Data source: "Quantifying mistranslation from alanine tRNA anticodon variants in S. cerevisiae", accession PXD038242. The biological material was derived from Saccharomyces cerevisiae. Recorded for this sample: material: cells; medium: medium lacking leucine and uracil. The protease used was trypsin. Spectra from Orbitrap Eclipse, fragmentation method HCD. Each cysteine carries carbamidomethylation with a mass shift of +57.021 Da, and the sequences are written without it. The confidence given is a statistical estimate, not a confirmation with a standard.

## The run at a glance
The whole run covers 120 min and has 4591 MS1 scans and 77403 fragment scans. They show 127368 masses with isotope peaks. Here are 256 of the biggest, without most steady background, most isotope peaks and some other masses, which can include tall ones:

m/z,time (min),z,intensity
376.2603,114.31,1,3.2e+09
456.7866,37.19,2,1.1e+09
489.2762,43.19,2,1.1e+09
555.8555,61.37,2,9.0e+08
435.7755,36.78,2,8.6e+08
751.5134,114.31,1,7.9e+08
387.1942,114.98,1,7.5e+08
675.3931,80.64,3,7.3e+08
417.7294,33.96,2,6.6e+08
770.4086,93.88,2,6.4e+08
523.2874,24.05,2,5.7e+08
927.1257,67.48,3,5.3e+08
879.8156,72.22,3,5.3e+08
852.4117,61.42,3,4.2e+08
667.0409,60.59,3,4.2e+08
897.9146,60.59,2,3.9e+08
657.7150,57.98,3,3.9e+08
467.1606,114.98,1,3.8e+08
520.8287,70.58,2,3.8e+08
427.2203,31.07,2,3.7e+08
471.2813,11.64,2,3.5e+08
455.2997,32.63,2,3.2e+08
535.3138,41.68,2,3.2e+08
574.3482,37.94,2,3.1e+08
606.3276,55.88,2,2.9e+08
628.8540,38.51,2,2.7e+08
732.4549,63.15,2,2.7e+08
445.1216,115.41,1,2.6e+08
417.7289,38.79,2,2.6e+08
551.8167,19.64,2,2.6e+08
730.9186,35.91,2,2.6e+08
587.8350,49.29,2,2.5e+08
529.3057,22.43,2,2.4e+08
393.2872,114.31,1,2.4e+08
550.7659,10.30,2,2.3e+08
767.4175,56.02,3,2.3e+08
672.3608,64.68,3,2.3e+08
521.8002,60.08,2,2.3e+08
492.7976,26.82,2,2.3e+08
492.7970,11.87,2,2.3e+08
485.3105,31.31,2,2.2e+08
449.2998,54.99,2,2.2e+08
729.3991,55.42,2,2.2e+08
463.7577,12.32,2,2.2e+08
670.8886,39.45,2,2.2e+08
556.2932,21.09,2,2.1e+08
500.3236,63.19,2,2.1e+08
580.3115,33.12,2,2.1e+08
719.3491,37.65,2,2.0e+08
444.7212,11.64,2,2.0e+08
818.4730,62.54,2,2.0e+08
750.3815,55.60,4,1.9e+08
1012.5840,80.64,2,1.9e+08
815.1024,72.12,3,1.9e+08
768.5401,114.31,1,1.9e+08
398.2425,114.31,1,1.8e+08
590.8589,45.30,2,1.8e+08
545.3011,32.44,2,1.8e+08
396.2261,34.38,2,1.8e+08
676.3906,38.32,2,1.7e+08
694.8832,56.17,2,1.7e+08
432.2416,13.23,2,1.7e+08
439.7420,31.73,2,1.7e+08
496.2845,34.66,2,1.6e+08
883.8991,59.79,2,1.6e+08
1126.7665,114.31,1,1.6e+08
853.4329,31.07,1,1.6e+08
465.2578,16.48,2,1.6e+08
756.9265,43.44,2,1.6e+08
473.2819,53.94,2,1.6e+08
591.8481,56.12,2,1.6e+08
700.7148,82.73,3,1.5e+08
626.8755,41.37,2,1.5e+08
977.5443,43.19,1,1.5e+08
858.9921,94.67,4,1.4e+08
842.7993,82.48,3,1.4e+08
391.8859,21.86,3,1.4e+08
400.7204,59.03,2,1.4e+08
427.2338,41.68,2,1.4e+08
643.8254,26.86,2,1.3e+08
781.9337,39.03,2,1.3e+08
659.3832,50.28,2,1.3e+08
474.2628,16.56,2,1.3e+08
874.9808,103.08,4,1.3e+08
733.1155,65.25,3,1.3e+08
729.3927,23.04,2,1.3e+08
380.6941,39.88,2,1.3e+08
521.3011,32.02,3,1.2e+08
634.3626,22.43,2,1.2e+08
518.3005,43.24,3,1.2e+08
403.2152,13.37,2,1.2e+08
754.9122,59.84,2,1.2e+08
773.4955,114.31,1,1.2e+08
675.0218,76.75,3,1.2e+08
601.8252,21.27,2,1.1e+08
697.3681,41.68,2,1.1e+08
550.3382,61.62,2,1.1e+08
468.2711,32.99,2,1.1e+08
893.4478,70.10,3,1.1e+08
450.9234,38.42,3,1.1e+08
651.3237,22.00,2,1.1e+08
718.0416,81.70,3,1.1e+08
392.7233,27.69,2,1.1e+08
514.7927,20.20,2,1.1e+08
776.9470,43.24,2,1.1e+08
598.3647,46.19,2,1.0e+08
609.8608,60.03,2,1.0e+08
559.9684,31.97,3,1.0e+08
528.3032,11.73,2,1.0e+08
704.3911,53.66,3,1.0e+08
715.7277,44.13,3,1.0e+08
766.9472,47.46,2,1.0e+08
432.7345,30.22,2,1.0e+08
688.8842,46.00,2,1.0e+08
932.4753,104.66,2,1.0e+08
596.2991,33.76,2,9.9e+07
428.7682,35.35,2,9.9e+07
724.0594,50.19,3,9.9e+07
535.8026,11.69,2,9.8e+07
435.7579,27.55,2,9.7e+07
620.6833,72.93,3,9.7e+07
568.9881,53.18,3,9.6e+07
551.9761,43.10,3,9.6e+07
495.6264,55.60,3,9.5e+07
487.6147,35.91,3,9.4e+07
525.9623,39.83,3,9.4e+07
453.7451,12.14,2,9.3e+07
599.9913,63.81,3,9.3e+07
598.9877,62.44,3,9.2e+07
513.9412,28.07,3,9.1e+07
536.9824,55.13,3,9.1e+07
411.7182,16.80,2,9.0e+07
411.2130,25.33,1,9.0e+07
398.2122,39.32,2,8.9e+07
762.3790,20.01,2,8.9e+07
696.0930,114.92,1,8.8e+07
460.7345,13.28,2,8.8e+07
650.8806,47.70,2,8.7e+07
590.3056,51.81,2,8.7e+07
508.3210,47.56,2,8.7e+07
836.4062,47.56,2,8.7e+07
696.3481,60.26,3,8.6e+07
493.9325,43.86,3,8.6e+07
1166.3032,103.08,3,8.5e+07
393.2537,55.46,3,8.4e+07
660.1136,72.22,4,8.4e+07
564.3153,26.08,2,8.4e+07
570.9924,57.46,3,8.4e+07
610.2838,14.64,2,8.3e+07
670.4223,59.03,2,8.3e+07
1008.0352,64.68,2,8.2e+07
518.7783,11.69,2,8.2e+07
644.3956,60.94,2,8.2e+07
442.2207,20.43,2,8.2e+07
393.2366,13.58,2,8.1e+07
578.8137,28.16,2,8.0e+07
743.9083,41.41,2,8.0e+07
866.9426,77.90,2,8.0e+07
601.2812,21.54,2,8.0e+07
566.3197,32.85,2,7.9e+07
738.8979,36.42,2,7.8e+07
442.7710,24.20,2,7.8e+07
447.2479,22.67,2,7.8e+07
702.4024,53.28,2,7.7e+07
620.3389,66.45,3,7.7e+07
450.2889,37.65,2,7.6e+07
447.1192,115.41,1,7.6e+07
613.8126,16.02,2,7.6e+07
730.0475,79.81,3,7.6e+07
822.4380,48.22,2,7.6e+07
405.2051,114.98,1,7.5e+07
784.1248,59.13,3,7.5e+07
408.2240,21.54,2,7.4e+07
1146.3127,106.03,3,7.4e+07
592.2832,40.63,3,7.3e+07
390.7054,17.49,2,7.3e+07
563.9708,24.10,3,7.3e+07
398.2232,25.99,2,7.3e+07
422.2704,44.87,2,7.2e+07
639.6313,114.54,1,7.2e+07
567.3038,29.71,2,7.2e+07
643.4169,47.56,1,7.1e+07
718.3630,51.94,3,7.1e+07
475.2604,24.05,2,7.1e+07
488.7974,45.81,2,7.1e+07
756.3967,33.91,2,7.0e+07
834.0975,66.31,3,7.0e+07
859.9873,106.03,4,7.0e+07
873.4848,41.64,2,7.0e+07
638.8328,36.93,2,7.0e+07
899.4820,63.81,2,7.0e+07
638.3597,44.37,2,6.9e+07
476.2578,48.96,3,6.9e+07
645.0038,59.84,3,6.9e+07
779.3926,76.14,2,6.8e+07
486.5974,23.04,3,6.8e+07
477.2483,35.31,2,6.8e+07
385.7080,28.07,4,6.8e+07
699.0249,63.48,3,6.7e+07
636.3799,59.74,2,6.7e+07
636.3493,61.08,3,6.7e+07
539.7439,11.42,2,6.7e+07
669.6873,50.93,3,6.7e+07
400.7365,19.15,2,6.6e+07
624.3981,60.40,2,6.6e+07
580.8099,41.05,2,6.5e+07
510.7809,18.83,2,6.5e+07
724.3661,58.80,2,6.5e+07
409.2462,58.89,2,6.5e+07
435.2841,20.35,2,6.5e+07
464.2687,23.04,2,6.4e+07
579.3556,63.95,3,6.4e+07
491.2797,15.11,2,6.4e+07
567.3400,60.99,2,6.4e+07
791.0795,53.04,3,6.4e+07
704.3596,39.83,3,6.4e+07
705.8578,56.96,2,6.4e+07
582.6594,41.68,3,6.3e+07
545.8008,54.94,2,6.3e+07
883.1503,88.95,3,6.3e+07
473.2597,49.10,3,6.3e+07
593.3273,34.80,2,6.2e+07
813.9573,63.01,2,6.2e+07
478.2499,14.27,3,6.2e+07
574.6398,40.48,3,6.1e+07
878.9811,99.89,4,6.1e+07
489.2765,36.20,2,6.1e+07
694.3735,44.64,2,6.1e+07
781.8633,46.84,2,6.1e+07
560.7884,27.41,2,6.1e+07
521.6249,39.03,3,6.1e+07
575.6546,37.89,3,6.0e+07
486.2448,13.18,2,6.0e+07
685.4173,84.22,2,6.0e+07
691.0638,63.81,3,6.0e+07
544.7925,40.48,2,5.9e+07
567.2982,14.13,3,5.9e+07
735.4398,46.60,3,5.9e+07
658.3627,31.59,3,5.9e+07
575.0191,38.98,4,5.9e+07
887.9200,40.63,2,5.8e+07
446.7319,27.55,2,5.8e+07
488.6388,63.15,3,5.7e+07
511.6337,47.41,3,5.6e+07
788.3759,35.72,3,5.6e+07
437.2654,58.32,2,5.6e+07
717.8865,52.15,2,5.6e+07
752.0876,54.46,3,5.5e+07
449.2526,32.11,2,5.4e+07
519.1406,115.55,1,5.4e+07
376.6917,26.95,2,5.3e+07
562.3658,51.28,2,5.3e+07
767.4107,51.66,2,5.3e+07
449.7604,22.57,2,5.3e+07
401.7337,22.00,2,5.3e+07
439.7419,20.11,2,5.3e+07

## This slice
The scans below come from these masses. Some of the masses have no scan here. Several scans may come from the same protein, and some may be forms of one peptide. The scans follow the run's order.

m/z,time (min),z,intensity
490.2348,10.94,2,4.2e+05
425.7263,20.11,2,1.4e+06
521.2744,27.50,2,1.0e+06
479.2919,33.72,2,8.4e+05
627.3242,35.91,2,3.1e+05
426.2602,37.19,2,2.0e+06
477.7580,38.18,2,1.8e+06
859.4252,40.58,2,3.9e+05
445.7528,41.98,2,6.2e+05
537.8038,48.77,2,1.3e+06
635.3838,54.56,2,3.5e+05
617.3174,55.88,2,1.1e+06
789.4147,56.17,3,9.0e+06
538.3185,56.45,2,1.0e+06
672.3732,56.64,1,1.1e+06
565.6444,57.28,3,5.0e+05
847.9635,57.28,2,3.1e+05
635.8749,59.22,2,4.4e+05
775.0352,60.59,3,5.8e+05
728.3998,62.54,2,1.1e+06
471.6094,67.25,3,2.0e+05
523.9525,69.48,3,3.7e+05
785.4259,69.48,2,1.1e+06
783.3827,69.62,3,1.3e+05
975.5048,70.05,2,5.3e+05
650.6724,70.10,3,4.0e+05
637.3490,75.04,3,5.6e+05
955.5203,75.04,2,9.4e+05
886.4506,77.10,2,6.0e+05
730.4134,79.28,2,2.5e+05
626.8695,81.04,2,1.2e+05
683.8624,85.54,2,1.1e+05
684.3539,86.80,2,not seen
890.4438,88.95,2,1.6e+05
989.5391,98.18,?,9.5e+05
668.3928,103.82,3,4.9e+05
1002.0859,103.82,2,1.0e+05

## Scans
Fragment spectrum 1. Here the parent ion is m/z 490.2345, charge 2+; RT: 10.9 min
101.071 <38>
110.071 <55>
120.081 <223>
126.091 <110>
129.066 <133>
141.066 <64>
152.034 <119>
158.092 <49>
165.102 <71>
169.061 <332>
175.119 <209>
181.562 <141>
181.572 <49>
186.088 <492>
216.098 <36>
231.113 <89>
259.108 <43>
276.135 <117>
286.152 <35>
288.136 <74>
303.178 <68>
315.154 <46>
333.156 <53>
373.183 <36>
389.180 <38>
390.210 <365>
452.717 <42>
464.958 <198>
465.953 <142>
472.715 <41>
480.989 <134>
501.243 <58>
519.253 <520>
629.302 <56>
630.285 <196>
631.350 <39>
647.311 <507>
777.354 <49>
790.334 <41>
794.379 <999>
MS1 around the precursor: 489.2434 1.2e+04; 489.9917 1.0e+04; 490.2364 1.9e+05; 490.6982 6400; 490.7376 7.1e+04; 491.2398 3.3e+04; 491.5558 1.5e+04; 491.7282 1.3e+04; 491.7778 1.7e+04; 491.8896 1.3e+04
Best match: GQFQESQR
Chance of being right: 0.99
Source protein: Cargo-transport protein YPP1 (YPP1, P46951)
Peak labels:
175.119  y1
303.178  y2
390.210  y3
519.253  y4
647.311  y5
794.379  y6
186.088  b2
333.156  b3
286.152  y2-NH3
373.183  y3-NH3
501.243  y4-H2O
629.302  y5-H2O
630.285  y5-NH3
315.154  y5-H2O^2
777.354  y6-NH3
389.180  y6-NH3^2
452.717  y7-H2O^2
169.061  b2-NH3
158.092  a2
216.098  internal SQ
276.135  internal QF
101.071  Imm-Q
120.081  Imm-F

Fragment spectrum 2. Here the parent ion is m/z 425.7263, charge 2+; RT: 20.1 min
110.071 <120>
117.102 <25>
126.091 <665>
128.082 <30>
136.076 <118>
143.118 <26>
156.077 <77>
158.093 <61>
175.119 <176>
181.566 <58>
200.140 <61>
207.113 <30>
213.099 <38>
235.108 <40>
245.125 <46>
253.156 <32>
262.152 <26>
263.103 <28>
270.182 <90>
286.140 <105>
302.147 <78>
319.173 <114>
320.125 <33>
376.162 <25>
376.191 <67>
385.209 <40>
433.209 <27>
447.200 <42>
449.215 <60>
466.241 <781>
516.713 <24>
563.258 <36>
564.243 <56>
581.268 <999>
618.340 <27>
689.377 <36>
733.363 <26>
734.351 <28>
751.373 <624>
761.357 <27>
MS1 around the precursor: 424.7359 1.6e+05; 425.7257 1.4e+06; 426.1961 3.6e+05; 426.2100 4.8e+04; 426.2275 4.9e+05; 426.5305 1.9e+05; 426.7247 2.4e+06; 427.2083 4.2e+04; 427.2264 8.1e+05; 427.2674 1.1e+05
Best match: VK(+42.01)DFGSR
Chance of being right: 0.99
Source protein: DNA topoisomerase 2 (TOP2, P06786)
Peak labels:
175.119  y1
262.152  y2
319.173  y3
466.241  y4
581.268  y5
751.373  y6
376.191  y6^2
270.182  b2
385.209  b3
158.093  y1-NH3
245.125  y2-NH3
302.147  y3-NH3
449.215  y4-NH3
563.258  y5-H2O
564.243  y5-NH3
733.363  y6-H2O
734.351  y6-NH3
253.156  b2-NH3
235.108  internal DF-CO
263.103  internal DF
286.140  internal K(+42.01)D
320.125  internal DFG
433.209  internal K(+42.01)DF
126.091  Imm-K(ac)-NH3
143.118  Imm-K(ac)

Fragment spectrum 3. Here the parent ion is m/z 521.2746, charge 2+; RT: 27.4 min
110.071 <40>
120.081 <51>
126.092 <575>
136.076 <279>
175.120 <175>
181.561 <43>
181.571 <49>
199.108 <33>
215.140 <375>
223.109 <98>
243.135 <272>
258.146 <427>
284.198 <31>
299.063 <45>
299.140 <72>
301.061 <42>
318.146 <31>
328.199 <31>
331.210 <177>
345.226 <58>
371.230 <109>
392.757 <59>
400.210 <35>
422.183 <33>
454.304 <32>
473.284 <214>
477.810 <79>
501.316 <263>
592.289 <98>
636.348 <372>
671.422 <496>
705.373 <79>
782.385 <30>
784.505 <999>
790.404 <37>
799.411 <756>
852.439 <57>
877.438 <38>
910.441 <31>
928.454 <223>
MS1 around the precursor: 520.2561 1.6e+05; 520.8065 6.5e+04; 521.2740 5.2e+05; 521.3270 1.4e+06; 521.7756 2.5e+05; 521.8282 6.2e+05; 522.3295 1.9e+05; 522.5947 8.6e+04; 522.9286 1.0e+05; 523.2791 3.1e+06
Best match: LEYYQK(+42.01)R
Chance of being right: 0.99
Source protein: DNA topoisomerase 2 (TOP2, P06786)
Peak labels:
175.120  y1
345.226  y2
473.284  y3
636.348  y4
799.411  y5
400.210  y5^2
928.454  y6
243.135  b2
328.199  y2-NH3
782.385  y5-NH3
910.441  y6-H2O
215.140  a2
126.092  Imm-K(ac)-NH3
136.076  Imm-Y

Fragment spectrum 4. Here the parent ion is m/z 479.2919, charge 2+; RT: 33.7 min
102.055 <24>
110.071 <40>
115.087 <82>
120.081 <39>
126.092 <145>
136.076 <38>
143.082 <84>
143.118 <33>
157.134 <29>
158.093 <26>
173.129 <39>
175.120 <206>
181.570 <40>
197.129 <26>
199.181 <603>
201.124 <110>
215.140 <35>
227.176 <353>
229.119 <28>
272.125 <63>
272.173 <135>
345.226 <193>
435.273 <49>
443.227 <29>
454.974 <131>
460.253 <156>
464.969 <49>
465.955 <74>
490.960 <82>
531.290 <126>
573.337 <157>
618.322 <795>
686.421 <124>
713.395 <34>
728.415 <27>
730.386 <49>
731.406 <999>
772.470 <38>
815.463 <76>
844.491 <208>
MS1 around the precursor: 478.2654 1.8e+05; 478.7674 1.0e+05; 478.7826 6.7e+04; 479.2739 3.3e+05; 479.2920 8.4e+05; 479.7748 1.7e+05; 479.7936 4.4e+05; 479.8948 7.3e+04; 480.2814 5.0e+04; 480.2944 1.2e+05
Best match: ILISAK(+42.01)DR
Chance of being right: 0.98
Source protein: ARF guanine-nucleotide exchange factor 1 (GEA1, P47102)
Peak labels:
175.120  y1
460.253  y3
531.290  y4
618.322  y5
731.406  y6
844.491  y7
227.176  b2
158.093  y1-NH3
443.227  y3-NH3
713.395  y6-H2O
199.181  a2
173.129  internal IS-CO
201.124  internal IS
126.092  Imm-K(ac)-NH3
143.118  Imm-K(ac)

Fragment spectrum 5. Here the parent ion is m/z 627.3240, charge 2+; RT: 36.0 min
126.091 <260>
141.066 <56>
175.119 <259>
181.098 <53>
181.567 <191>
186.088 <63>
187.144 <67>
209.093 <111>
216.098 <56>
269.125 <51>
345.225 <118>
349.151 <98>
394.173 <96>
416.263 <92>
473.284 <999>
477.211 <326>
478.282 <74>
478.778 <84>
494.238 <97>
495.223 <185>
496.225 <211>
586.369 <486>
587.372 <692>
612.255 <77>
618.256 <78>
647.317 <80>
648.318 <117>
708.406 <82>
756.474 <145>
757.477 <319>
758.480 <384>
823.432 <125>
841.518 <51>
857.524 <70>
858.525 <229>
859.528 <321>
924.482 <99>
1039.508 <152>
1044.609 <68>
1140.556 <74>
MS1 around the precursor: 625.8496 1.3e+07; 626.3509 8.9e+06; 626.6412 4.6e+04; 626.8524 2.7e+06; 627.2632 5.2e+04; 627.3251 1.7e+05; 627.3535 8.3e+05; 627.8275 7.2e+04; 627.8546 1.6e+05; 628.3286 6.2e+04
Best match: not identified

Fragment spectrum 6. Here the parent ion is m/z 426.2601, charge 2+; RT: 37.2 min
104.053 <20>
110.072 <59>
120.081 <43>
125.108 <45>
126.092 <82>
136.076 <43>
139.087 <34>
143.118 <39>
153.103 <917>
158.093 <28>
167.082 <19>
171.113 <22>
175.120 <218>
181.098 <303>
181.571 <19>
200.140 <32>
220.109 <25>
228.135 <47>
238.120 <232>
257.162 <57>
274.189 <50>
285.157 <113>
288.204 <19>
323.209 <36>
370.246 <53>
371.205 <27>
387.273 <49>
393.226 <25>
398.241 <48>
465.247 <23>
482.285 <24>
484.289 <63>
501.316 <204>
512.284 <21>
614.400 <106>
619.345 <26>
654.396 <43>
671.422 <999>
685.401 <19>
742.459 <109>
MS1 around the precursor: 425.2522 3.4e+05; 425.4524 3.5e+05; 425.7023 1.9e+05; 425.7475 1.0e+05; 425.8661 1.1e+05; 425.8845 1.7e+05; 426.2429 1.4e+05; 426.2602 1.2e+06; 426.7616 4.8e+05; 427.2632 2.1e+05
Best match: no reliable match

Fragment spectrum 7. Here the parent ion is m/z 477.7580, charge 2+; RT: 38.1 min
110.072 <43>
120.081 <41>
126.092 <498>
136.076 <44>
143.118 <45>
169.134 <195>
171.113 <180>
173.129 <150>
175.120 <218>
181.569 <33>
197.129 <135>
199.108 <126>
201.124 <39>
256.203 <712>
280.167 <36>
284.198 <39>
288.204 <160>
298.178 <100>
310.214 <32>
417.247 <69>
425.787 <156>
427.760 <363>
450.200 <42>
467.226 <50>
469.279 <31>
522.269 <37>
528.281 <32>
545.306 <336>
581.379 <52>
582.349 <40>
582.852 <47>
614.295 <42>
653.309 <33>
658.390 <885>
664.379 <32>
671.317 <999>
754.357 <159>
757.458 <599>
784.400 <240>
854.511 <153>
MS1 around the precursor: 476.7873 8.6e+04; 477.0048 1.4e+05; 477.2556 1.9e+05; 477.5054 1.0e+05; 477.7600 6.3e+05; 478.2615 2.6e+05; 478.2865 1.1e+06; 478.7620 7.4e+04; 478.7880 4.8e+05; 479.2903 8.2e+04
Best match: K(+42.01)IGFYER
Chance of being right: 0.99
Source protein: DNA topoisomerase 2 (TOP2, P06786)
Peak labels:
175.120  y1
467.226  y3
614.295  y4
671.317  y5
784.400  y6
284.198  b2
450.200  y3-NH3
653.309  y5-H2O
143.118  a1
256.203  a2
120.081  Imm-F
126.092  Imm-K(ac)-NH3
136.076  Imm-Y

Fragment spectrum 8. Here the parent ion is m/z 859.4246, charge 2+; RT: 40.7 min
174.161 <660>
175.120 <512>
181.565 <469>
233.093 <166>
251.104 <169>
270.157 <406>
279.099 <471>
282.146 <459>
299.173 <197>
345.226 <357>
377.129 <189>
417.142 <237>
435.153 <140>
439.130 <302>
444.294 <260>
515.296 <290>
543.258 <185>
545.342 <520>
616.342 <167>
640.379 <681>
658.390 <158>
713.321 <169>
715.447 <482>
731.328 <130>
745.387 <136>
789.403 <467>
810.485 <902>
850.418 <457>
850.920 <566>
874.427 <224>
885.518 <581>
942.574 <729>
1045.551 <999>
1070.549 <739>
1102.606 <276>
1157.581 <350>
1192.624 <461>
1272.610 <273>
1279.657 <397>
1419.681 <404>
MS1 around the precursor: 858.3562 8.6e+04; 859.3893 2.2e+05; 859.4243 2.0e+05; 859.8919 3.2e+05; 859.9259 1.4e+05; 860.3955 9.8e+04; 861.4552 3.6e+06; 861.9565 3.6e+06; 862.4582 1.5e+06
Best match: QK(+42.01)FDSPVEETPATAR
Chance of being right: 0.95
Source protein: Pre-mRNA polyadenylation factor FIP1 (FIP1, P45976)
Peak labels:
175.120  y1
515.296  y5
616.342  y6
745.387  y7
874.427  y8
1070.549  y10
1157.581  y11
1272.610  y12
1419.681  y13
299.173  b2
282.146  b2-NH3
543.258  b4-H2O
850.418  prec-H2O^2
850.920  prec-NH3^2

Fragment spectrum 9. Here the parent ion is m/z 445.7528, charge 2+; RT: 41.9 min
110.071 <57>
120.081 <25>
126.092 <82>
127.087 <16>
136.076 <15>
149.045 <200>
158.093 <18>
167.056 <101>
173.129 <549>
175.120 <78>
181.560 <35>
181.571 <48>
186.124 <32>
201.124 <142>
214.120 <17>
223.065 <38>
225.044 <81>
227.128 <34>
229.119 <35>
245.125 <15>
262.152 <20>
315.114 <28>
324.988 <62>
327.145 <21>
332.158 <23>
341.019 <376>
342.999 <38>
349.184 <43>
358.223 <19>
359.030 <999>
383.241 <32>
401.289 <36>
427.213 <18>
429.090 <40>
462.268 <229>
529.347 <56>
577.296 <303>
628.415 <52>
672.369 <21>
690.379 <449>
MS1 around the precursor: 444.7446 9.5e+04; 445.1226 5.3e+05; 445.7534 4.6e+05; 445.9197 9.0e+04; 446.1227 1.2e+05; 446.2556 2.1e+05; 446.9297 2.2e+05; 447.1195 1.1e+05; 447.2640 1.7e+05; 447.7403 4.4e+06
Best match: SIIDLSSR
Chance of being right: 0.99
Source protein: ARF guanine-nucleotide exchange factor 1 (GEA1, P47102)
Peak labels:
175.120  y1
262.152  y2
349.184  y3
462.268  y4
577.296  y5
690.379  y6
201.124  b2
158.093  y1-NH3
245.125  y2-NH3
332.158  y3-NH3
672.369  y6-H2O
173.129  a2
229.119  internal ID

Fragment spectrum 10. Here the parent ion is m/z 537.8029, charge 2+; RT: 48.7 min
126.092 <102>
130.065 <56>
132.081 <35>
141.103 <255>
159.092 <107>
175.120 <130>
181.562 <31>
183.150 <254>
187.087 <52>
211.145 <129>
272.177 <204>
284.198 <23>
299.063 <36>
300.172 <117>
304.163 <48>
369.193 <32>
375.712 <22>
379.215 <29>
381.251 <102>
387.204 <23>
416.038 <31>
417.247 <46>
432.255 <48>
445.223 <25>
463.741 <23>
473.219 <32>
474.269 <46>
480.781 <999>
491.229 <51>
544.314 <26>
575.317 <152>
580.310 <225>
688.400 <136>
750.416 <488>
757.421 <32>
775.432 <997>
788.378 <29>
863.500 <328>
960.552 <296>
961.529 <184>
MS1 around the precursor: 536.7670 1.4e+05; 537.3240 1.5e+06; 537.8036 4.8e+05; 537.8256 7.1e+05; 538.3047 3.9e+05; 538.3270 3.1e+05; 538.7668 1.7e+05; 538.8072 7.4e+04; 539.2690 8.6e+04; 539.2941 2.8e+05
Best match: IWSLTK(+42.01)ER
Chance of being right: 0.99
Source protein: DNA topoisomerase 2 (TOP2, P06786)
Peak labels:
175.120  y1
304.163  y2
474.269  y3
575.317  y4
688.400  y5
775.432  y6
300.172  b2
387.204  b3
757.421  y6-H2O
379.215  y6-H2O^2
369.193  b3-H2O
272.177  a2
126.092  Imm-K(ac)-NH3
159.092  Imm-W

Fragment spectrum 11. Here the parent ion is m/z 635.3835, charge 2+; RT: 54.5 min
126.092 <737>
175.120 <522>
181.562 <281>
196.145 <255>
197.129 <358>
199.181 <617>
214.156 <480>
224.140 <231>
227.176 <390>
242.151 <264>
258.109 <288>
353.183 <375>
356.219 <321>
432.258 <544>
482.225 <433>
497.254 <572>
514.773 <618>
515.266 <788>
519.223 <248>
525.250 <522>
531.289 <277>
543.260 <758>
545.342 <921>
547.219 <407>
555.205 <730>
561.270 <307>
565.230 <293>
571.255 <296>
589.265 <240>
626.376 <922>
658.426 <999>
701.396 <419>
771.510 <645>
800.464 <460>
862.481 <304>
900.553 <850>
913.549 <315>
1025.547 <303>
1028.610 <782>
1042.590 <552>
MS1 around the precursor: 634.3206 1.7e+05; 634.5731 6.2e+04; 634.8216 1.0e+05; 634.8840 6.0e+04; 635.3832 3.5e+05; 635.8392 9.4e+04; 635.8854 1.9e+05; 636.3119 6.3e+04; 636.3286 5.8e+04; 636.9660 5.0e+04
Best match: QLQELIISK(+42.01)R
Chance of being right: 0.99
Source protein: ARF guanine-nucleotide exchange factor 1 (GEA1, P47102)
Peak labels:
175.120  y1
432.258  y3
545.342  y4
658.426  y5
771.510  y6
900.553  y7
1028.610  y8
242.151  b2
224.140  b2-H2O
353.183  b3-NH3
482.225  b4-NH3
214.156  a2
626.376  prec-H2O^2
199.181  internal LI-CO
227.176  internal LI
258.109  internal QE
356.219  internal ELI
126.092  Imm-K(ac)-NH3

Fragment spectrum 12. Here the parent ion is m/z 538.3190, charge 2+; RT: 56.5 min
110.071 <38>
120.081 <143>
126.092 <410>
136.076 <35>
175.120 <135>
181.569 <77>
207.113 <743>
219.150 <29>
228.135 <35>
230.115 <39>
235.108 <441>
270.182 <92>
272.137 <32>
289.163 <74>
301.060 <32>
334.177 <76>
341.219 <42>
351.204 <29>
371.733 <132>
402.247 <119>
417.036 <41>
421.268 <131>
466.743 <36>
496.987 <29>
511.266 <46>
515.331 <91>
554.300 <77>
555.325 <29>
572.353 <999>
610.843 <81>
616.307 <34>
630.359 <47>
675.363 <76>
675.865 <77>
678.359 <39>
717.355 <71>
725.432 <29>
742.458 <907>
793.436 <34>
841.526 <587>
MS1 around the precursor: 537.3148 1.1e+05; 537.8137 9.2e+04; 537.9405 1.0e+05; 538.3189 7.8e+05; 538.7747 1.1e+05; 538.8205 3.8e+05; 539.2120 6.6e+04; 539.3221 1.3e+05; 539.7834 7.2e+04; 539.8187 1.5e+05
Best match: SFVK(+42.01)GLLNR
Chance of being right: 0.99
Source protein: Serine/threonine-protein kinase SCH9 (SCH9, P11792)
Peak labels:
175.120  y1
289.163  y2
402.247  y3
515.331  y4
572.353  y5
742.458  y6
371.733  y6^2
841.526  y7
421.268  y7^2
235.108  b2
334.177  b3
272.137  y2-NH3
555.325  y5-NH3
725.432  y6-NH3
207.113  a2
228.135  internal K(+42.01)G
270.182  internal VK(+42.01)
341.219  internal K(+42.01)GL
120.081  Imm-F
126.092  Imm-K(ac)-NH3

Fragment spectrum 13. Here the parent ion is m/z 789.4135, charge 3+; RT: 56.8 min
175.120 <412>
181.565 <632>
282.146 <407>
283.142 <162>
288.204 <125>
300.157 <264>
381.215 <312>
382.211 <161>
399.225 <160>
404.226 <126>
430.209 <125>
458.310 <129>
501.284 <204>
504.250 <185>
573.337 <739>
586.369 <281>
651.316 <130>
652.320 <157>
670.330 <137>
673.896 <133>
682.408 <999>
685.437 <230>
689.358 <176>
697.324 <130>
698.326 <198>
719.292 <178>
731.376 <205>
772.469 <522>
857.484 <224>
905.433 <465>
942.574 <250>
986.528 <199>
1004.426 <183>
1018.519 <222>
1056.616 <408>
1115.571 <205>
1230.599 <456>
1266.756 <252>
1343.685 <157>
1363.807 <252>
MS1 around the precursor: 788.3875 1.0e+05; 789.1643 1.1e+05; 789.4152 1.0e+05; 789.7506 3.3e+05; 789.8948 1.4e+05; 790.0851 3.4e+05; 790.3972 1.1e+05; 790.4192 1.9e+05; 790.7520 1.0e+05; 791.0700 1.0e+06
Best match: unknown

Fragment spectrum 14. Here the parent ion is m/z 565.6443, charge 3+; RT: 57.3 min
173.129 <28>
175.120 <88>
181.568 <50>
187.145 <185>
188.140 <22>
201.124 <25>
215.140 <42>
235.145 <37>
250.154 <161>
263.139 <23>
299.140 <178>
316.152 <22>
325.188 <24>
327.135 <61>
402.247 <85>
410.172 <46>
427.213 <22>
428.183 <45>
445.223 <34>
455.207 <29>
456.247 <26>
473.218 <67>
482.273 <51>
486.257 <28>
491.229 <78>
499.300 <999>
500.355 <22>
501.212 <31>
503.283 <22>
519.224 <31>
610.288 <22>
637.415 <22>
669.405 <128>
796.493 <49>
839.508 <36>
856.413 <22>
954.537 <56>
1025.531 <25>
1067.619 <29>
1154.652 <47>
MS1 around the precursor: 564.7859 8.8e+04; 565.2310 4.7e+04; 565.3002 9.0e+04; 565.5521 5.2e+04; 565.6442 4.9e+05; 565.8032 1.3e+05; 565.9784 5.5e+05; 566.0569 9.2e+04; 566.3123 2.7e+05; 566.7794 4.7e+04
Best match: YYTLSLDK(+42.01)K(+42.01)PGK(+42.01)R
Chance of being right: 0.90
Source protein: Cargo-transport protein YPP1 (YPP1, P46951)
Peak labels:
175.120  y1
402.247  y3
499.300  y4
250.154  y4^2
669.405  y5
839.508  y6
954.537  y7
1067.619  y8
1154.652  y9
327.135  b2
428.183  b3
856.413  b7
482.273  y4-NH3
410.172  b3-H2O
610.288  b5-H2O
299.140  a2
173.129  internal LS-CO
187.145  internal TL-CO
201.124  internal LS
215.140  internal TL
316.152  internal SLD
325.188  internal K(+42.01)PG
456.247  internal DK(+42.01)K(+42.01)
486.257  internal SLDK(+42.01)

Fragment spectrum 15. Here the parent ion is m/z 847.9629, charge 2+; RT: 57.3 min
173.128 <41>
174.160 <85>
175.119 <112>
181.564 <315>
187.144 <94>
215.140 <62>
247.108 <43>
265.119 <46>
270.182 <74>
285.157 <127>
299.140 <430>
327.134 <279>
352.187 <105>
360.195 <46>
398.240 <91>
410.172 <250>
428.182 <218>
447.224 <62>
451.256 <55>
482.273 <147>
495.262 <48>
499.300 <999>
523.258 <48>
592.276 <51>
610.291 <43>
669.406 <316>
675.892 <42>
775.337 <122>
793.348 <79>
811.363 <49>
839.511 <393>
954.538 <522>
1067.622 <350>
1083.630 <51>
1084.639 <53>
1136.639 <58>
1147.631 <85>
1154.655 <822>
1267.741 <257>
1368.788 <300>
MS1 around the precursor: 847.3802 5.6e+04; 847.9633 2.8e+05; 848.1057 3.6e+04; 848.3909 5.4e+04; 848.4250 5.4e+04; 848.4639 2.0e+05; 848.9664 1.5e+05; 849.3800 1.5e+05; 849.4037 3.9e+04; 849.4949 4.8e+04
The same neutral mass as scan 14, at another charge and at about the same time. Shared peaks include scan 14's b3, y1, y4, y5, y6, y7, y8 and y9.
Best match: YYTLSLDK(+42.01)K(+42.01)PGK(+42.01)R
Chance of being right: 0.90
Source protein: Cargo-transport protein YPP1 (YPP1, P46951)
Peak labels:
175.119  y1
499.300  y4
669.406  y5
839.511  y6
954.538  y7
1067.622  y8
1154.655  y9
1267.741  y10
1368.788  y11
327.134  b2
428.182  b3
482.273  y4-NH3
1136.639  y9-H2O
675.892  y11-H2O^2
410.172  b3-H2O
523.258  b4-H2O
610.291  b5-H2O
299.140  a2
187.144  internal TL-CO
215.140  internal TL
247.108  internal YT-H2O
265.119  internal YT

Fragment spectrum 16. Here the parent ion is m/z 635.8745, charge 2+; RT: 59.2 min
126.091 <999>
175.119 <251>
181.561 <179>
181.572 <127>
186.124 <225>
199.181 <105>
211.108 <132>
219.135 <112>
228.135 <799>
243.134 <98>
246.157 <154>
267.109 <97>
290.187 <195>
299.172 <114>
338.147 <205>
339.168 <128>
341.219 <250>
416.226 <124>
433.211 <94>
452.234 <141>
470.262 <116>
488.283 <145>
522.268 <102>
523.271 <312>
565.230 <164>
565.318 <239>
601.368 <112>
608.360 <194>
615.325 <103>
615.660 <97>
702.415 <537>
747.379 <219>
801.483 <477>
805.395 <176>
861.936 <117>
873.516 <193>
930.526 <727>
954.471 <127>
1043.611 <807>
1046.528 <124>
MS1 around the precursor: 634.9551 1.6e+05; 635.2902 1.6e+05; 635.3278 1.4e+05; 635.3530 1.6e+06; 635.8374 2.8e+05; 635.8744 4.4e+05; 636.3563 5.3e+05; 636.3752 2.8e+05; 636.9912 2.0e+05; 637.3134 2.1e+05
Best match: GK(+42.01)LEVTIIEAR
Chance of being right: 0.95
Source protein: Serine/threonine-protein kinase SCH9 (SCH9, P11792)
Peak labels:
175.119  y1
246.157  y2
488.283  y4
601.368  y5
702.415  y6
801.483  y7
930.526  y8
1043.611  y9
228.135  b2
341.219  b3
470.262  b4
211.108  b2-NH3
243.134  internal LE
126.091  Imm-K(ac)-NH3

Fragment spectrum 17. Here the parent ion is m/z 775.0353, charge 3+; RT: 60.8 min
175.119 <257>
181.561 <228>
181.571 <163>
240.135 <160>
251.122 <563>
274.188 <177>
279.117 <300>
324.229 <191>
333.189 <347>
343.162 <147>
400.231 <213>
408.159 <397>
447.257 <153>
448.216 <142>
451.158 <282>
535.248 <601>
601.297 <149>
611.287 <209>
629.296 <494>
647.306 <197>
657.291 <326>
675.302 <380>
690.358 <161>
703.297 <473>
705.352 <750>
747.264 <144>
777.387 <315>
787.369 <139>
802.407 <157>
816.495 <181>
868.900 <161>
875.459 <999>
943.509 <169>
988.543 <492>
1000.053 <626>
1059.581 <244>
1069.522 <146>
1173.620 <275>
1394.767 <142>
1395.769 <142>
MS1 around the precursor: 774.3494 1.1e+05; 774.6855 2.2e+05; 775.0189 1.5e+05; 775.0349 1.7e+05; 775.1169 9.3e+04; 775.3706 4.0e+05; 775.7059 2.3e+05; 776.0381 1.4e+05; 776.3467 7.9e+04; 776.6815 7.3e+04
Best match: MFEIADANEENALK(+42.01)K(+42.01)SDGTR
Chance of being right: 0.90
Source protein: DNA topoisomerase 2 (TOP2, P06786)
Peak labels:
175.119  y1
333.189  y3
448.216  y4
535.248  y5
705.352  y6
875.459  y7
988.543  y8
1059.581  y9
1173.620  y10
279.117  b2
408.159  b3
251.122  a2

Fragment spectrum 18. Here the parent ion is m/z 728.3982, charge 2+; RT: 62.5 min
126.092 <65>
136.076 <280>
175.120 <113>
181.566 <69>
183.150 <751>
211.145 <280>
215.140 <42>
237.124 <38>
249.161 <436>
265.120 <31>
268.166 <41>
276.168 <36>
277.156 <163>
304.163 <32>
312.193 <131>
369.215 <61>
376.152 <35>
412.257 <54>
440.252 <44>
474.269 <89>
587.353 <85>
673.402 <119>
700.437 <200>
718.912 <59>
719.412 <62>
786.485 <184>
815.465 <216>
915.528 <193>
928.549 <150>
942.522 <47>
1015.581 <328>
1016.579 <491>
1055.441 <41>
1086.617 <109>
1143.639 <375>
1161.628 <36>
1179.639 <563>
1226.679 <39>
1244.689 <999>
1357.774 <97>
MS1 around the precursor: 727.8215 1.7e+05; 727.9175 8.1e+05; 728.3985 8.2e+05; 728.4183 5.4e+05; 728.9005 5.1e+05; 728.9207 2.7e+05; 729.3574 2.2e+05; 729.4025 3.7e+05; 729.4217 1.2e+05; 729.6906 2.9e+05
Best match: YIYTELNK(+42.01)LTR
Chance of being right: 0.99
Source protein: DNA topoisomerase 2 (TOP2, P06786)
Peak labels:
175.120  y1
276.168  y2
673.402  y5
786.485  y6
915.528  y7
1016.579  y8
1179.639  y9
277.156  b2
1161.628  y9-H2O
249.161  a2
126.092  Imm-K(ac)-NH3
136.076  Imm-Y

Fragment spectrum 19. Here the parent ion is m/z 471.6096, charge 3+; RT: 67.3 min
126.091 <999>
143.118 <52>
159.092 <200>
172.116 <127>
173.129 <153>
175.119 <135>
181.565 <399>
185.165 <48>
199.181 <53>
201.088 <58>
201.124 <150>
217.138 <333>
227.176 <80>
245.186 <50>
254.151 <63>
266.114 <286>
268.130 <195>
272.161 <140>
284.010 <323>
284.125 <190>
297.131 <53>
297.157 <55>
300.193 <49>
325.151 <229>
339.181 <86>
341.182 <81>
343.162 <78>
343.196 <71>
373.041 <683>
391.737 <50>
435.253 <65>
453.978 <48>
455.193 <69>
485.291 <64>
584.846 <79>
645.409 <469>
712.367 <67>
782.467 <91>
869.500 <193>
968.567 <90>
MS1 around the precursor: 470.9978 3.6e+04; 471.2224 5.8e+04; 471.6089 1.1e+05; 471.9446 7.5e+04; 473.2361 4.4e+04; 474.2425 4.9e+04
Best match: MLSIVSHPFIIR
Chance of being right: 0.99
Source protein: cAMP-dependent protein kinase type 3 (TPK3, P05986)
Peak labels:
175.119  y1
645.409  y5
782.467  y6
391.737  y6^2
869.500  y7
435.253  y7^2
968.567  y8
584.846  y10^2
217.138  a2
300.193  internal SIV

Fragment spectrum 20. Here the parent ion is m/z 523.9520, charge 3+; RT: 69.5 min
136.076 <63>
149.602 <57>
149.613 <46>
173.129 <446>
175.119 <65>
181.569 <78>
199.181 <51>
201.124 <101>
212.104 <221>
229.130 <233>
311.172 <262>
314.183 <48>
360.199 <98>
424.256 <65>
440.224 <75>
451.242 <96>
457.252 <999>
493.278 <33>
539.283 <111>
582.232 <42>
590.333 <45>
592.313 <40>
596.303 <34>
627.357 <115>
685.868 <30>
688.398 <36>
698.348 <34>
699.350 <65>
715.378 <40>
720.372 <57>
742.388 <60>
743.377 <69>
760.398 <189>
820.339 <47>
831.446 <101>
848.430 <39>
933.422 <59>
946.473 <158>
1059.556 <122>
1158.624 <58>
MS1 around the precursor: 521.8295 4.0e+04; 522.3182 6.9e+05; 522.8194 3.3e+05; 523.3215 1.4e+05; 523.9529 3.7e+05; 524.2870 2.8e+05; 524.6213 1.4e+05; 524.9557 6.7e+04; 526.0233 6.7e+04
Best match: SIPNVLDGFK(+42.01)PGQR
Chance of being right: 0.99
Source protein: DNA topoisomerase 2 (TOP2, P06786)
Peak labels:
175.119  y1
360.199  y3
457.252  y4
229.130  y4^2
627.357  y5
314.183  y5^2
831.446  y7
946.473  y8
1059.556  y9
1158.624  y10
201.124  b2
440.224  y4-NH3
493.278  b5-H2O
173.129  a2
212.104  internal PN
311.172  internal PNV
424.256  internal IPNV
539.283  internal PNVLD
596.303  internal PNVLDG

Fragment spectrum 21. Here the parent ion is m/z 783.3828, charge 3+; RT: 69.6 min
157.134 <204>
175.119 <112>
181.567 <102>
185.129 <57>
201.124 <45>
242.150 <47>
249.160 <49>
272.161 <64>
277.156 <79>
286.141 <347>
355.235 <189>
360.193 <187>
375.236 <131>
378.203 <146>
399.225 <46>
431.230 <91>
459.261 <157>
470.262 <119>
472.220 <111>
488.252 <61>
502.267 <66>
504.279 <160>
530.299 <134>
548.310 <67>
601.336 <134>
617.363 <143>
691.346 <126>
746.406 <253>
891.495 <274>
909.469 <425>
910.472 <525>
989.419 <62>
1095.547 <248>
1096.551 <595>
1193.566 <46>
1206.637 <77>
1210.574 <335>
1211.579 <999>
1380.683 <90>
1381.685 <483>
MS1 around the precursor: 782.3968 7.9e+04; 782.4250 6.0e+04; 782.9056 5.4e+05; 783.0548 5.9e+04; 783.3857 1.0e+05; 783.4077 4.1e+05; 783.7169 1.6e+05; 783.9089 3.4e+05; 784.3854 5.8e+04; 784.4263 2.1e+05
Best match: QLDN(+0.98)GEDGAAK(+42.01)SDIPTILYER
Chance of being right: 0.55
Source protein: DNA topoisomerase 2 (TOP2, P06786), if the peptide is right
Peak labels:
175.119  y1
891.495  y7
1206.637  y10
242.150  b2

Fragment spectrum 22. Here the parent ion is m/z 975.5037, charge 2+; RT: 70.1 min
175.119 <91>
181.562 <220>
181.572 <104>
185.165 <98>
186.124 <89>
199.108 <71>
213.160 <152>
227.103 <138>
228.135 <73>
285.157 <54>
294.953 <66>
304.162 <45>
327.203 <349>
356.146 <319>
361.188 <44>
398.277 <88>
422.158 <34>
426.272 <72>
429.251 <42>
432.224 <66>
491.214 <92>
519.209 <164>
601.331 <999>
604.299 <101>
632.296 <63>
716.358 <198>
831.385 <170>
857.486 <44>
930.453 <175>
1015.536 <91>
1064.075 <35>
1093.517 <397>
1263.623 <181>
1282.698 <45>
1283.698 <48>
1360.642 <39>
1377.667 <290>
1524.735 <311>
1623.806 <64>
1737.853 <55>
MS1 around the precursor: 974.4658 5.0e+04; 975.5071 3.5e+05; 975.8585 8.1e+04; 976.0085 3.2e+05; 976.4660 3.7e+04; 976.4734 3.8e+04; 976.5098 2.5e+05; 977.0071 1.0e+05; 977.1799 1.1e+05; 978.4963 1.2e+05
Best match: VLNVFNK(+42.01)YVDDPTVER
Chance of being right: 0.99
Source protein: ARF guanine-nucleotide exchange factor 1 (GEA1, P47102)
Peak labels:
175.119  y1
304.162  y2
601.331  y5
716.358  y6
831.385  y7
930.453  y8
1093.517  y9
1263.623  y10
1377.667  y11
1524.735  y12
1623.806  y13
1737.853  y14
213.160  b2
327.203  b3
426.272  b4
857.486  b7
1360.642  y11-NH3
185.165  a2
398.277  a4
199.108  internal PT
228.135  internal LN
285.157  internal NK(+42.01)
361.188  internal NVF
432.224  internal FNK(+42.01)

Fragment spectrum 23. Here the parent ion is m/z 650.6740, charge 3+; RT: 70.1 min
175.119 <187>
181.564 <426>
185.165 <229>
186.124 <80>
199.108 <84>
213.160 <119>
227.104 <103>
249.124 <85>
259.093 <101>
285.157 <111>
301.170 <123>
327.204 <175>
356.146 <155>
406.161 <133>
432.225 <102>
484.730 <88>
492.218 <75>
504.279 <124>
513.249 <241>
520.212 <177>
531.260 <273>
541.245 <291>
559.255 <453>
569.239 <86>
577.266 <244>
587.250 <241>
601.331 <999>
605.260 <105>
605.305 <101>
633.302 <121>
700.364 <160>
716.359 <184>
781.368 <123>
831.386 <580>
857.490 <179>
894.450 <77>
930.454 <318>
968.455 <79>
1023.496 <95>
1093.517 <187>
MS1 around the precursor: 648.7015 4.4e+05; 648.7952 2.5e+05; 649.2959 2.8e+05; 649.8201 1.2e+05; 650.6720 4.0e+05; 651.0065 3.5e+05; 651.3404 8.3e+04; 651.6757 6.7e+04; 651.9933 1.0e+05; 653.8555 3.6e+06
The same neutral mass as scan 22, in a different charge state and at about the same time. Shared peaks include scan 22's b3, b7, y1, y5, y6, y7, y8 and y9.
Best match: VLNVFNK(+42.01)YVDDPTVER
Chance of being right: 0.99
Source protein: ARF guanine-nucleotide exchange factor 1 (GEA1, P47102)
Peak labels:
175.119  y1
504.279  y4
601.331  y5
301.170  y5^2
716.359  y6
831.386  y7
930.454  y8
1093.517  y9
213.160  b2
327.204  b3
857.490  b7
185.165  a2
199.108  internal PT
285.157  internal NK(+42.01)
432.225  internal FNK(+42.01)

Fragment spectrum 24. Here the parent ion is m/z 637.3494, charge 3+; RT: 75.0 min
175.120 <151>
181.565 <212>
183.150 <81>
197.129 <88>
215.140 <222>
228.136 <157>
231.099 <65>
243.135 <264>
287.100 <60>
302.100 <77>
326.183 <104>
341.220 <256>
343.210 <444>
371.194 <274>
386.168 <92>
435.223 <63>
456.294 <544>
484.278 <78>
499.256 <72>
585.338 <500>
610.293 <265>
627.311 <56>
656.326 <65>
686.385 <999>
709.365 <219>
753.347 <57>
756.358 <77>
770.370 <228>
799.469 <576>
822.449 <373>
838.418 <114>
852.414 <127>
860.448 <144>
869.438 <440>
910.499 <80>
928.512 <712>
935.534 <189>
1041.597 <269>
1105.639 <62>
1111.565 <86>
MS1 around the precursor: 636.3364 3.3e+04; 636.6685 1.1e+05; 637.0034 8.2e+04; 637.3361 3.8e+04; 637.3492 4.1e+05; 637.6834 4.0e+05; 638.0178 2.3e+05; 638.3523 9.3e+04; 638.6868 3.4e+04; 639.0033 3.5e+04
Best match: IEQIGDNVLEITELPAR
Chance of being right: 0.99
Source protein: DNA topoisomerase 2 (TOP2, P06786)
Peak labels:
175.120  y1
343.210  y3
456.294  y4
585.338  y5
686.385  y6
799.469  y7
928.512  y8
1041.597  y9
243.135  b2
371.194  b3
484.278  b4
656.326  b6
770.370  b7
869.438  b8
1111.565  b10
326.183  y3-NH3
910.499  y8-H2O
753.347  b7-NH3
852.414  b8-NH3
215.140  a2
231.099  internal TE
287.100  internal GDN
386.168  internal GDNV

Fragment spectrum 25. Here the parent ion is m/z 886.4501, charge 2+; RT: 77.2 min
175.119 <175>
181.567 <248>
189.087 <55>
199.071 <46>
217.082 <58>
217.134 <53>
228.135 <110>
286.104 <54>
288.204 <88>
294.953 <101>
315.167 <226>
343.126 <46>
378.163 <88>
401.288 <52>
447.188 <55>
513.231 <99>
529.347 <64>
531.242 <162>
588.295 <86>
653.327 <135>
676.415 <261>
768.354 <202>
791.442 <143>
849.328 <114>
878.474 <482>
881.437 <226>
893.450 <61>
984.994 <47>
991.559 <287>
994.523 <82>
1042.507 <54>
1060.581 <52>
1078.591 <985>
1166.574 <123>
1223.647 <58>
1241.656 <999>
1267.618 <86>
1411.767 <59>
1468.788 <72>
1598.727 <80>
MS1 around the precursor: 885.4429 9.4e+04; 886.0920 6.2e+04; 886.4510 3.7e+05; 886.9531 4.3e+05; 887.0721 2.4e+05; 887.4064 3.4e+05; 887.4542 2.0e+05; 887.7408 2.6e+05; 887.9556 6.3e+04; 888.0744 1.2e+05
Best match: DTSGK(+42.01)YSLSDFQILR
Chance of being right: 0.99
Source protein: cAMP-dependent protein kinase type 3 (TPK3, P05986)
Peak labels:
175.119  y1
288.204  y2
401.288  y3
529.347  y4
676.415  y5
791.442  y6
878.474  y7
991.559  y8
1078.591  y9
1241.656  y10
1411.767  y11
1468.788  y12
217.082  b2
531.242  b5
1060.581  y9-H2O
1223.647  y10-H2O
199.071  b2-H2O
286.104  b3-H2O
343.126  b4-H2O
513.231  b5-H2O
189.087  a2
228.135  internal GK(+42.01)
315.167  internal SGK(+42.01)

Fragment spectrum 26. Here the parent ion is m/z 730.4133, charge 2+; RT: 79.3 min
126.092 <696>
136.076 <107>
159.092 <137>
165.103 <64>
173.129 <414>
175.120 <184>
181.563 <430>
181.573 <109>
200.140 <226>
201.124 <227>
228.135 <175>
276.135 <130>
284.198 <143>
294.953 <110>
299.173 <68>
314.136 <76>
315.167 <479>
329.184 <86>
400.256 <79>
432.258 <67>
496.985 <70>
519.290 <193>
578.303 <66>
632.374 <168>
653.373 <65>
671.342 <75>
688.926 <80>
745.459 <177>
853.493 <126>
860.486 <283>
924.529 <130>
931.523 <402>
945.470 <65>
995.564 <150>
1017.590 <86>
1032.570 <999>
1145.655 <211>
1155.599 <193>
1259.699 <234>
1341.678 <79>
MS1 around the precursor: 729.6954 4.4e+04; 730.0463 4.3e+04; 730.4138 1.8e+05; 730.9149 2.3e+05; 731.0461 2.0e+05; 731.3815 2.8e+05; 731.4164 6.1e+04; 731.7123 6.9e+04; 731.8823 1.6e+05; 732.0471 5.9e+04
Best match: SINITADLLSTVGR
Chance of being right: 0.99
Source protein: ARF guanine-nucleotide exchange factor 1 (GEA1, P47102)
Peak labels:
175.120  y1
432.258  y4
519.290  y5
632.374  y6
745.459  y7
860.486  y8
931.523  y9
1032.570  y10
1145.655  y11
1259.699  y12
201.124  b2
315.167  b3
173.129  a2
200.140  internal IN-CO
228.135  internal IN
329.184  internal NIT

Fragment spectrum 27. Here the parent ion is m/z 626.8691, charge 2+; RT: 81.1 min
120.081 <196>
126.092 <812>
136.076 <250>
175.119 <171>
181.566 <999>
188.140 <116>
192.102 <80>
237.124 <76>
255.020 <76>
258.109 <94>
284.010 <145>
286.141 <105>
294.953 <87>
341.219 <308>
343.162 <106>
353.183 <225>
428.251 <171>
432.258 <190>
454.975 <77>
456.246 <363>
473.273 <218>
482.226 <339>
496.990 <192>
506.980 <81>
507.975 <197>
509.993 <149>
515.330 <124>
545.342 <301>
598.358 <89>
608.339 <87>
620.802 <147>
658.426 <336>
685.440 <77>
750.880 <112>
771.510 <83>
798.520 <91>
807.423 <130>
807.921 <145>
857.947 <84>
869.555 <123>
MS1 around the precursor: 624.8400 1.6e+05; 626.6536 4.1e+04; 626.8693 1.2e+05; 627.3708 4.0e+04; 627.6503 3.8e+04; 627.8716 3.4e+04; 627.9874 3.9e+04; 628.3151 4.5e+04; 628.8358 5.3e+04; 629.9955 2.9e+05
Relative to scan 11, the neutral mass is about 17.03 Da lighter. Recurring here: that scan's y1, y3, y4, y5 and y6.
Best match: (-17.03)-QLQELIISK(+42.01)R
Chance of being right: 0.99
Source protein: ARF guanine-nucleotide exchange factor 1 (GEA1, P47102)
Peak labels:
175.119  y1
432.258  y3
545.342  y4
658.426  y5
771.510  y6
353.183  b3
482.226  b4
126.092  Imm-K(ac)-NH3

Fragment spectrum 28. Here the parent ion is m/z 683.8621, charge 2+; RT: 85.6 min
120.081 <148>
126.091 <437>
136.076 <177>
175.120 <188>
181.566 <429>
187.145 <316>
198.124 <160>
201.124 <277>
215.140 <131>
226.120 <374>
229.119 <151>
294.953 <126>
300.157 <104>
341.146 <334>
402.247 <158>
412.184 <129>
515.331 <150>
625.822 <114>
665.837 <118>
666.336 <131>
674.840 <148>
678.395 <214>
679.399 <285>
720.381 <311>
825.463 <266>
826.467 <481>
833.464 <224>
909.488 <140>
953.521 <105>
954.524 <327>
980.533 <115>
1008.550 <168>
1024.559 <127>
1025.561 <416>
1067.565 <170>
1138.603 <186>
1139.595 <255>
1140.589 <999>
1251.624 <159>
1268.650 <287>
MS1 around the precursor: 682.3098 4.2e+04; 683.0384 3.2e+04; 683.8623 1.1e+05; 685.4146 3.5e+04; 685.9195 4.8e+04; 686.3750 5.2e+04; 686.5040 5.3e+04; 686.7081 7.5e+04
Best match: DIASFLFLNNGR
Chance of being right: 0.99
Source protein: ARF guanine-nucleotide exchange factor 1 (GEA1, P47102)
Peak labels:
175.120  y1
720.381  y6
833.464  y7
980.533  y8
1067.565  y9
1138.603  y10
229.119  b2
300.157  b3
201.124  a2
120.081  Imm-F

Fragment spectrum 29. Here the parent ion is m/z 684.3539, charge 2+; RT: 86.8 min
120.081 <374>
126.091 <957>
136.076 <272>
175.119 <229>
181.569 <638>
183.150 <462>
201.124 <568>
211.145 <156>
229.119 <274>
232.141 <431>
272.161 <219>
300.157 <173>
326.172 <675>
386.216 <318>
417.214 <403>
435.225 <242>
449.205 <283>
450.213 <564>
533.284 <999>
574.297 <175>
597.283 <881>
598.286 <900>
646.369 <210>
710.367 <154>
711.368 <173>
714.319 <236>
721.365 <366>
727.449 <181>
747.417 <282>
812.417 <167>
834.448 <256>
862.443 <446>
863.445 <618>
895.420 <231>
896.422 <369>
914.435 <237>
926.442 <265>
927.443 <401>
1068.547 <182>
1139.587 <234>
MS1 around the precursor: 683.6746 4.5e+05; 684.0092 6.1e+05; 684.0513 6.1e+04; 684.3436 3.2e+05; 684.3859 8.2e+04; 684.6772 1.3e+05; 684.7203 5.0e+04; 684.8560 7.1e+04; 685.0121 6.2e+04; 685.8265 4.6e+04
Against scan 28, the neutral mass is about 0.98 Da heavier. The peaks in common include scan 28's b2, b3 and y1. Shifted by that mass: scan 28's y6 to 721.365, y7 to 834.448, y9 to 1068.547, y10 to 1139.587.
Best match: DIASFLFLNN(+0.98)GR
Chance of being right: 0.98
Source protein: ARF guanine-nucleotide exchange factor 1 (GEA1, P47102)
Peak labels:
175.119  y1
232.141  y2
574.297  y5
721.365  y6
834.448  y7
1068.547  y9
1139.587  y10
229.119  b2
300.157  b3
201.124  a2
272.161  a3
120.081  Imm-F

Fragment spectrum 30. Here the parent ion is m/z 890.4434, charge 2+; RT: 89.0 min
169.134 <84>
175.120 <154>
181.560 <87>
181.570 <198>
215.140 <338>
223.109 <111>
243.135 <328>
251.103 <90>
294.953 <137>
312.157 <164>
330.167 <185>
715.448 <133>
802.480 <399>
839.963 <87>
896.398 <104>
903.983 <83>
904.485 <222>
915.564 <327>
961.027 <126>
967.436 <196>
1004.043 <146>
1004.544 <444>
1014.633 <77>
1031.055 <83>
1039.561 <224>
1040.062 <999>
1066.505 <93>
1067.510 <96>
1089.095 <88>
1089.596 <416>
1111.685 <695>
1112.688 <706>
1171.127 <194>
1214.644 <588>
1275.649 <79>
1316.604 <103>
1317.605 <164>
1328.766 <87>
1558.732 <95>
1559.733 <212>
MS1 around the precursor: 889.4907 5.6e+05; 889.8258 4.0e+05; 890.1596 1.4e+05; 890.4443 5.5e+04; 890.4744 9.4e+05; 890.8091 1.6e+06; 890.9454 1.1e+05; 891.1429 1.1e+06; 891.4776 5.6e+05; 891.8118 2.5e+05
Best match: FGMK(+42.01)ELDNDILGVMR
Chance of being right: 0.30
Alternatives: ANDPYNTSRETLSRR, probability 0.15
Source protein: DNA topoisomerase 2 (TOP2, P06786), if the peptide is right
Peak labels for the leading candidate:
175.120  y1
1558.732  y13-NH3

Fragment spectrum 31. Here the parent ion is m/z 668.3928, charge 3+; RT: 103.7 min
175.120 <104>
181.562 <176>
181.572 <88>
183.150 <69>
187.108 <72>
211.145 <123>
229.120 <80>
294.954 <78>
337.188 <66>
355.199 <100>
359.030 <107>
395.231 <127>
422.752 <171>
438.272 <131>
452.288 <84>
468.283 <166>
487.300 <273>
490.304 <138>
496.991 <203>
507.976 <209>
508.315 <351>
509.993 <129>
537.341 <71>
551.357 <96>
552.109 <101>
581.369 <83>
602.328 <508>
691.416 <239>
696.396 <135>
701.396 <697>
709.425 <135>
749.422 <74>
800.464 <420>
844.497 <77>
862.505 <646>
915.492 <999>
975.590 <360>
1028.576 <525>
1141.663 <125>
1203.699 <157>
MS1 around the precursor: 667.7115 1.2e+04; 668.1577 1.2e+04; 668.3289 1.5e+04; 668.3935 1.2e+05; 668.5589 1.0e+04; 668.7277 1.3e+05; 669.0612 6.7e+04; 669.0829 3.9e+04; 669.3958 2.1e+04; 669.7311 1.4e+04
Best match: IPPTVPSK(+42.01)IIDVVDQALR
Chance of being right: 0.98
Source protein: Cargo-transport protein YPP1 (YPP1, P46951)
Peak labels:
175.120  y1
487.300  y4
602.328  y5
701.396  y6
800.464  y7
915.492  y8
1028.576  y9
1141.663  y10
211.145  b2
508.315  b5
862.505  b8
975.590  b9
1203.699  b11
490.304  b5-H2O
844.497  b8-H2O
422.752  b8-H2O^2
183.150  a2
229.120  internal ID
337.188  internal PSK(+42.01)-H2O
355.199  internal PSK(+42.01)
395.231  internal PPTV
468.283  internal PSK(+42.01)I
581.369  internal PSK(+42.01)II
696.396  internal PSK(+42.01)IID

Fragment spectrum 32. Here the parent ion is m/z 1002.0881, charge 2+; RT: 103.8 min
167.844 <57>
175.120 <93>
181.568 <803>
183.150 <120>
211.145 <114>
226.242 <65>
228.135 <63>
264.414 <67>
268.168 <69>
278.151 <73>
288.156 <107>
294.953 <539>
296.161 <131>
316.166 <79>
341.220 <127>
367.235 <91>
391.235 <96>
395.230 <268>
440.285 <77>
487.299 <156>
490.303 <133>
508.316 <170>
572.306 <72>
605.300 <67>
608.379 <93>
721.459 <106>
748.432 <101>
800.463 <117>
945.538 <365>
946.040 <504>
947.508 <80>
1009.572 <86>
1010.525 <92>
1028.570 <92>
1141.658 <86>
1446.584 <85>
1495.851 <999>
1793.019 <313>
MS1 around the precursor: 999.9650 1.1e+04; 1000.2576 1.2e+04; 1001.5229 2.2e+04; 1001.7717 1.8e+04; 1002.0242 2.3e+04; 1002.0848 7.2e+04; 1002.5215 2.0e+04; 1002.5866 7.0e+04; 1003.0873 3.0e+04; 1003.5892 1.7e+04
The same neutral mass as scan 31, in a different charge state and at about the same time. The peaks in common include scan 31's b2, b5, y1, y4, y7, y9 and y10.
Best match: IPPTVPSK(+42.01)IIDVVDQALR
Chance of being right: 0.90
Source protein: Cargo-transport protein YPP1 (YPP1, P46951)
Peak labels:
175.120  y1
487.299  y4
800.463  y7
1028.570  y9
1141.658  y10
1495.851  y13
748.432  y13^2
1793.019  y16
945.538  y17^2
211.145  b2
508.316  b5
391.235  b4-H2O
490.303  b5-H2O
183.150  a2
278.151  internal PPT-H2O
296.161  internal PPT
395.230  internal PPTV
946.040  y17^2 13C

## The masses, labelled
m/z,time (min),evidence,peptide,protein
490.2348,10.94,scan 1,GQFQESQR,YPP1
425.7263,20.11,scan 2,VK(+42.01)DFGSR,TOP2
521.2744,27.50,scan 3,LEYYQK(+42.01)R,TOP2
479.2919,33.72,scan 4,ILISAK(+42.01)DR,GEA1
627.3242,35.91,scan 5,unassigned,-
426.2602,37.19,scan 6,unassigned,-
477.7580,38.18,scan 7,K(+42.01)IGFYER,TOP2
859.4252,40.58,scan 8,QK(+42.01)FDSPVEETPATAR,FIP1
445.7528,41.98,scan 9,SIIDLSSR,GEA1
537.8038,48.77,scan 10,IWSLTK(+42.01)ER,TOP2
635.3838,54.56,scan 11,QLQELIISK(+42.01)R,GEA1
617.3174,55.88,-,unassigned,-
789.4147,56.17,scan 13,unassigned,-
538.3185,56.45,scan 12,SFVK(+42.01)GLLNR,SCH9
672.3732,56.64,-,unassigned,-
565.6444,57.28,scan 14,YYTLSLDK(+42.01)K(+42.01)PGK(+42.01)R,YPP1
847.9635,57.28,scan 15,YYTLSLDK(+42.01)K(+42.01)PGK(+42.01)R,YPP1
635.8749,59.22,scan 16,GK(+42.01)LEVTIIEAR,SCH9
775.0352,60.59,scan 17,MFEIADANEENALK(+42.01)K(+42.01)SDGTR,TOP2
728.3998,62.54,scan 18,YIYTELNK(+42.01)LTR,TOP2
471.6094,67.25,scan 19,MLSIVSHPFIIR,TPK3
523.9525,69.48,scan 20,SIPNVLDGFK(+42.01)PGQR,TOP2
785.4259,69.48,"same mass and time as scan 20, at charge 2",SIPNVLDGFK(+42.01)PGQR,TOP2
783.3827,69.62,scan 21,QLDN(+0.98)GEDGAAK(+42.01)SDIPTILYER (uncertain),"TOP2, if the peptide is right"
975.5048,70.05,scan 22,VLNVFNK(+42.01)YVDDPTVER,GEA1
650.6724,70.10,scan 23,VLNVFNK(+42.01)YVDDPTVER,GEA1
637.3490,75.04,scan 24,IEQIGDNVLEITELPAR,TOP2
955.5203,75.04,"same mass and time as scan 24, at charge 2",IEQIGDNVLEITELPAR,TOP2
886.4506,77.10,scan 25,DTSGK(+42.01)YSLSDFQILR,TPK3
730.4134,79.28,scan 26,SINITADLLSTVGR,GEA1
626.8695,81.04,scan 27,(-17.03)-QLQELIISK(+42.01)R,GEA1
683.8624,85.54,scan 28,DIASFLFLNNGR,GEA1
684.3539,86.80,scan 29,DIASFLFLNN(+0.98)GR,GEA1
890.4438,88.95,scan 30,FGMK(+42.01)ELDNDILGVMR (only a guess),"TOP2, if the peptide is right"
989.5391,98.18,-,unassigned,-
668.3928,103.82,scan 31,IPPTVPSK(+42.01)IIDVVDQALR,YPP1
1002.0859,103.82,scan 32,IPPTVPSK(+42.01)IIDVVDQALR,YPP1

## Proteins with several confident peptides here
- Scans 1, 14, 15, 31 and 32: 3 peptides of Cargo-transport protein YPP1 (YPP1, P46951). These scans cover residues 8-25, 112-119 and 727-739 of its 817 residues.
- Scans 2, 3, 7, 10, 17, 18, 20 and 24: 8 peptides of DNA topoisomerase 2 (TOP2, P06786). These scans cover residues 374-380, 400-419, 691-704, 782-792, 890-906, 957-963, 1002-1008 and 1121-1128 of its 1428 residues. Scans 21 and 30 may belong here too.
- Scans 4, 9, 11, 22, 23, 26, 27, 28 and 29: 6 peptides of ARF guanine-nucleotide exchange factor 1 (GEA1, P47102). These scans cover residues 576-587, 1177-1184, 1250-1271 and 1378-1403 of its 1408 residues.
- Scans 12 and 16: 2 peptides of Serine/threonine-protein kinase SCH9 (SCH9, P11792). These scans cover residues 183-193 and 642-650 of its 824 residues.
- Scans 19 and 25: 2 peptides of cAMP-dependent protein kinase type 3 (TPK3, P05986). These scans cover residues 78-92 and 139-150 of its 398 residues.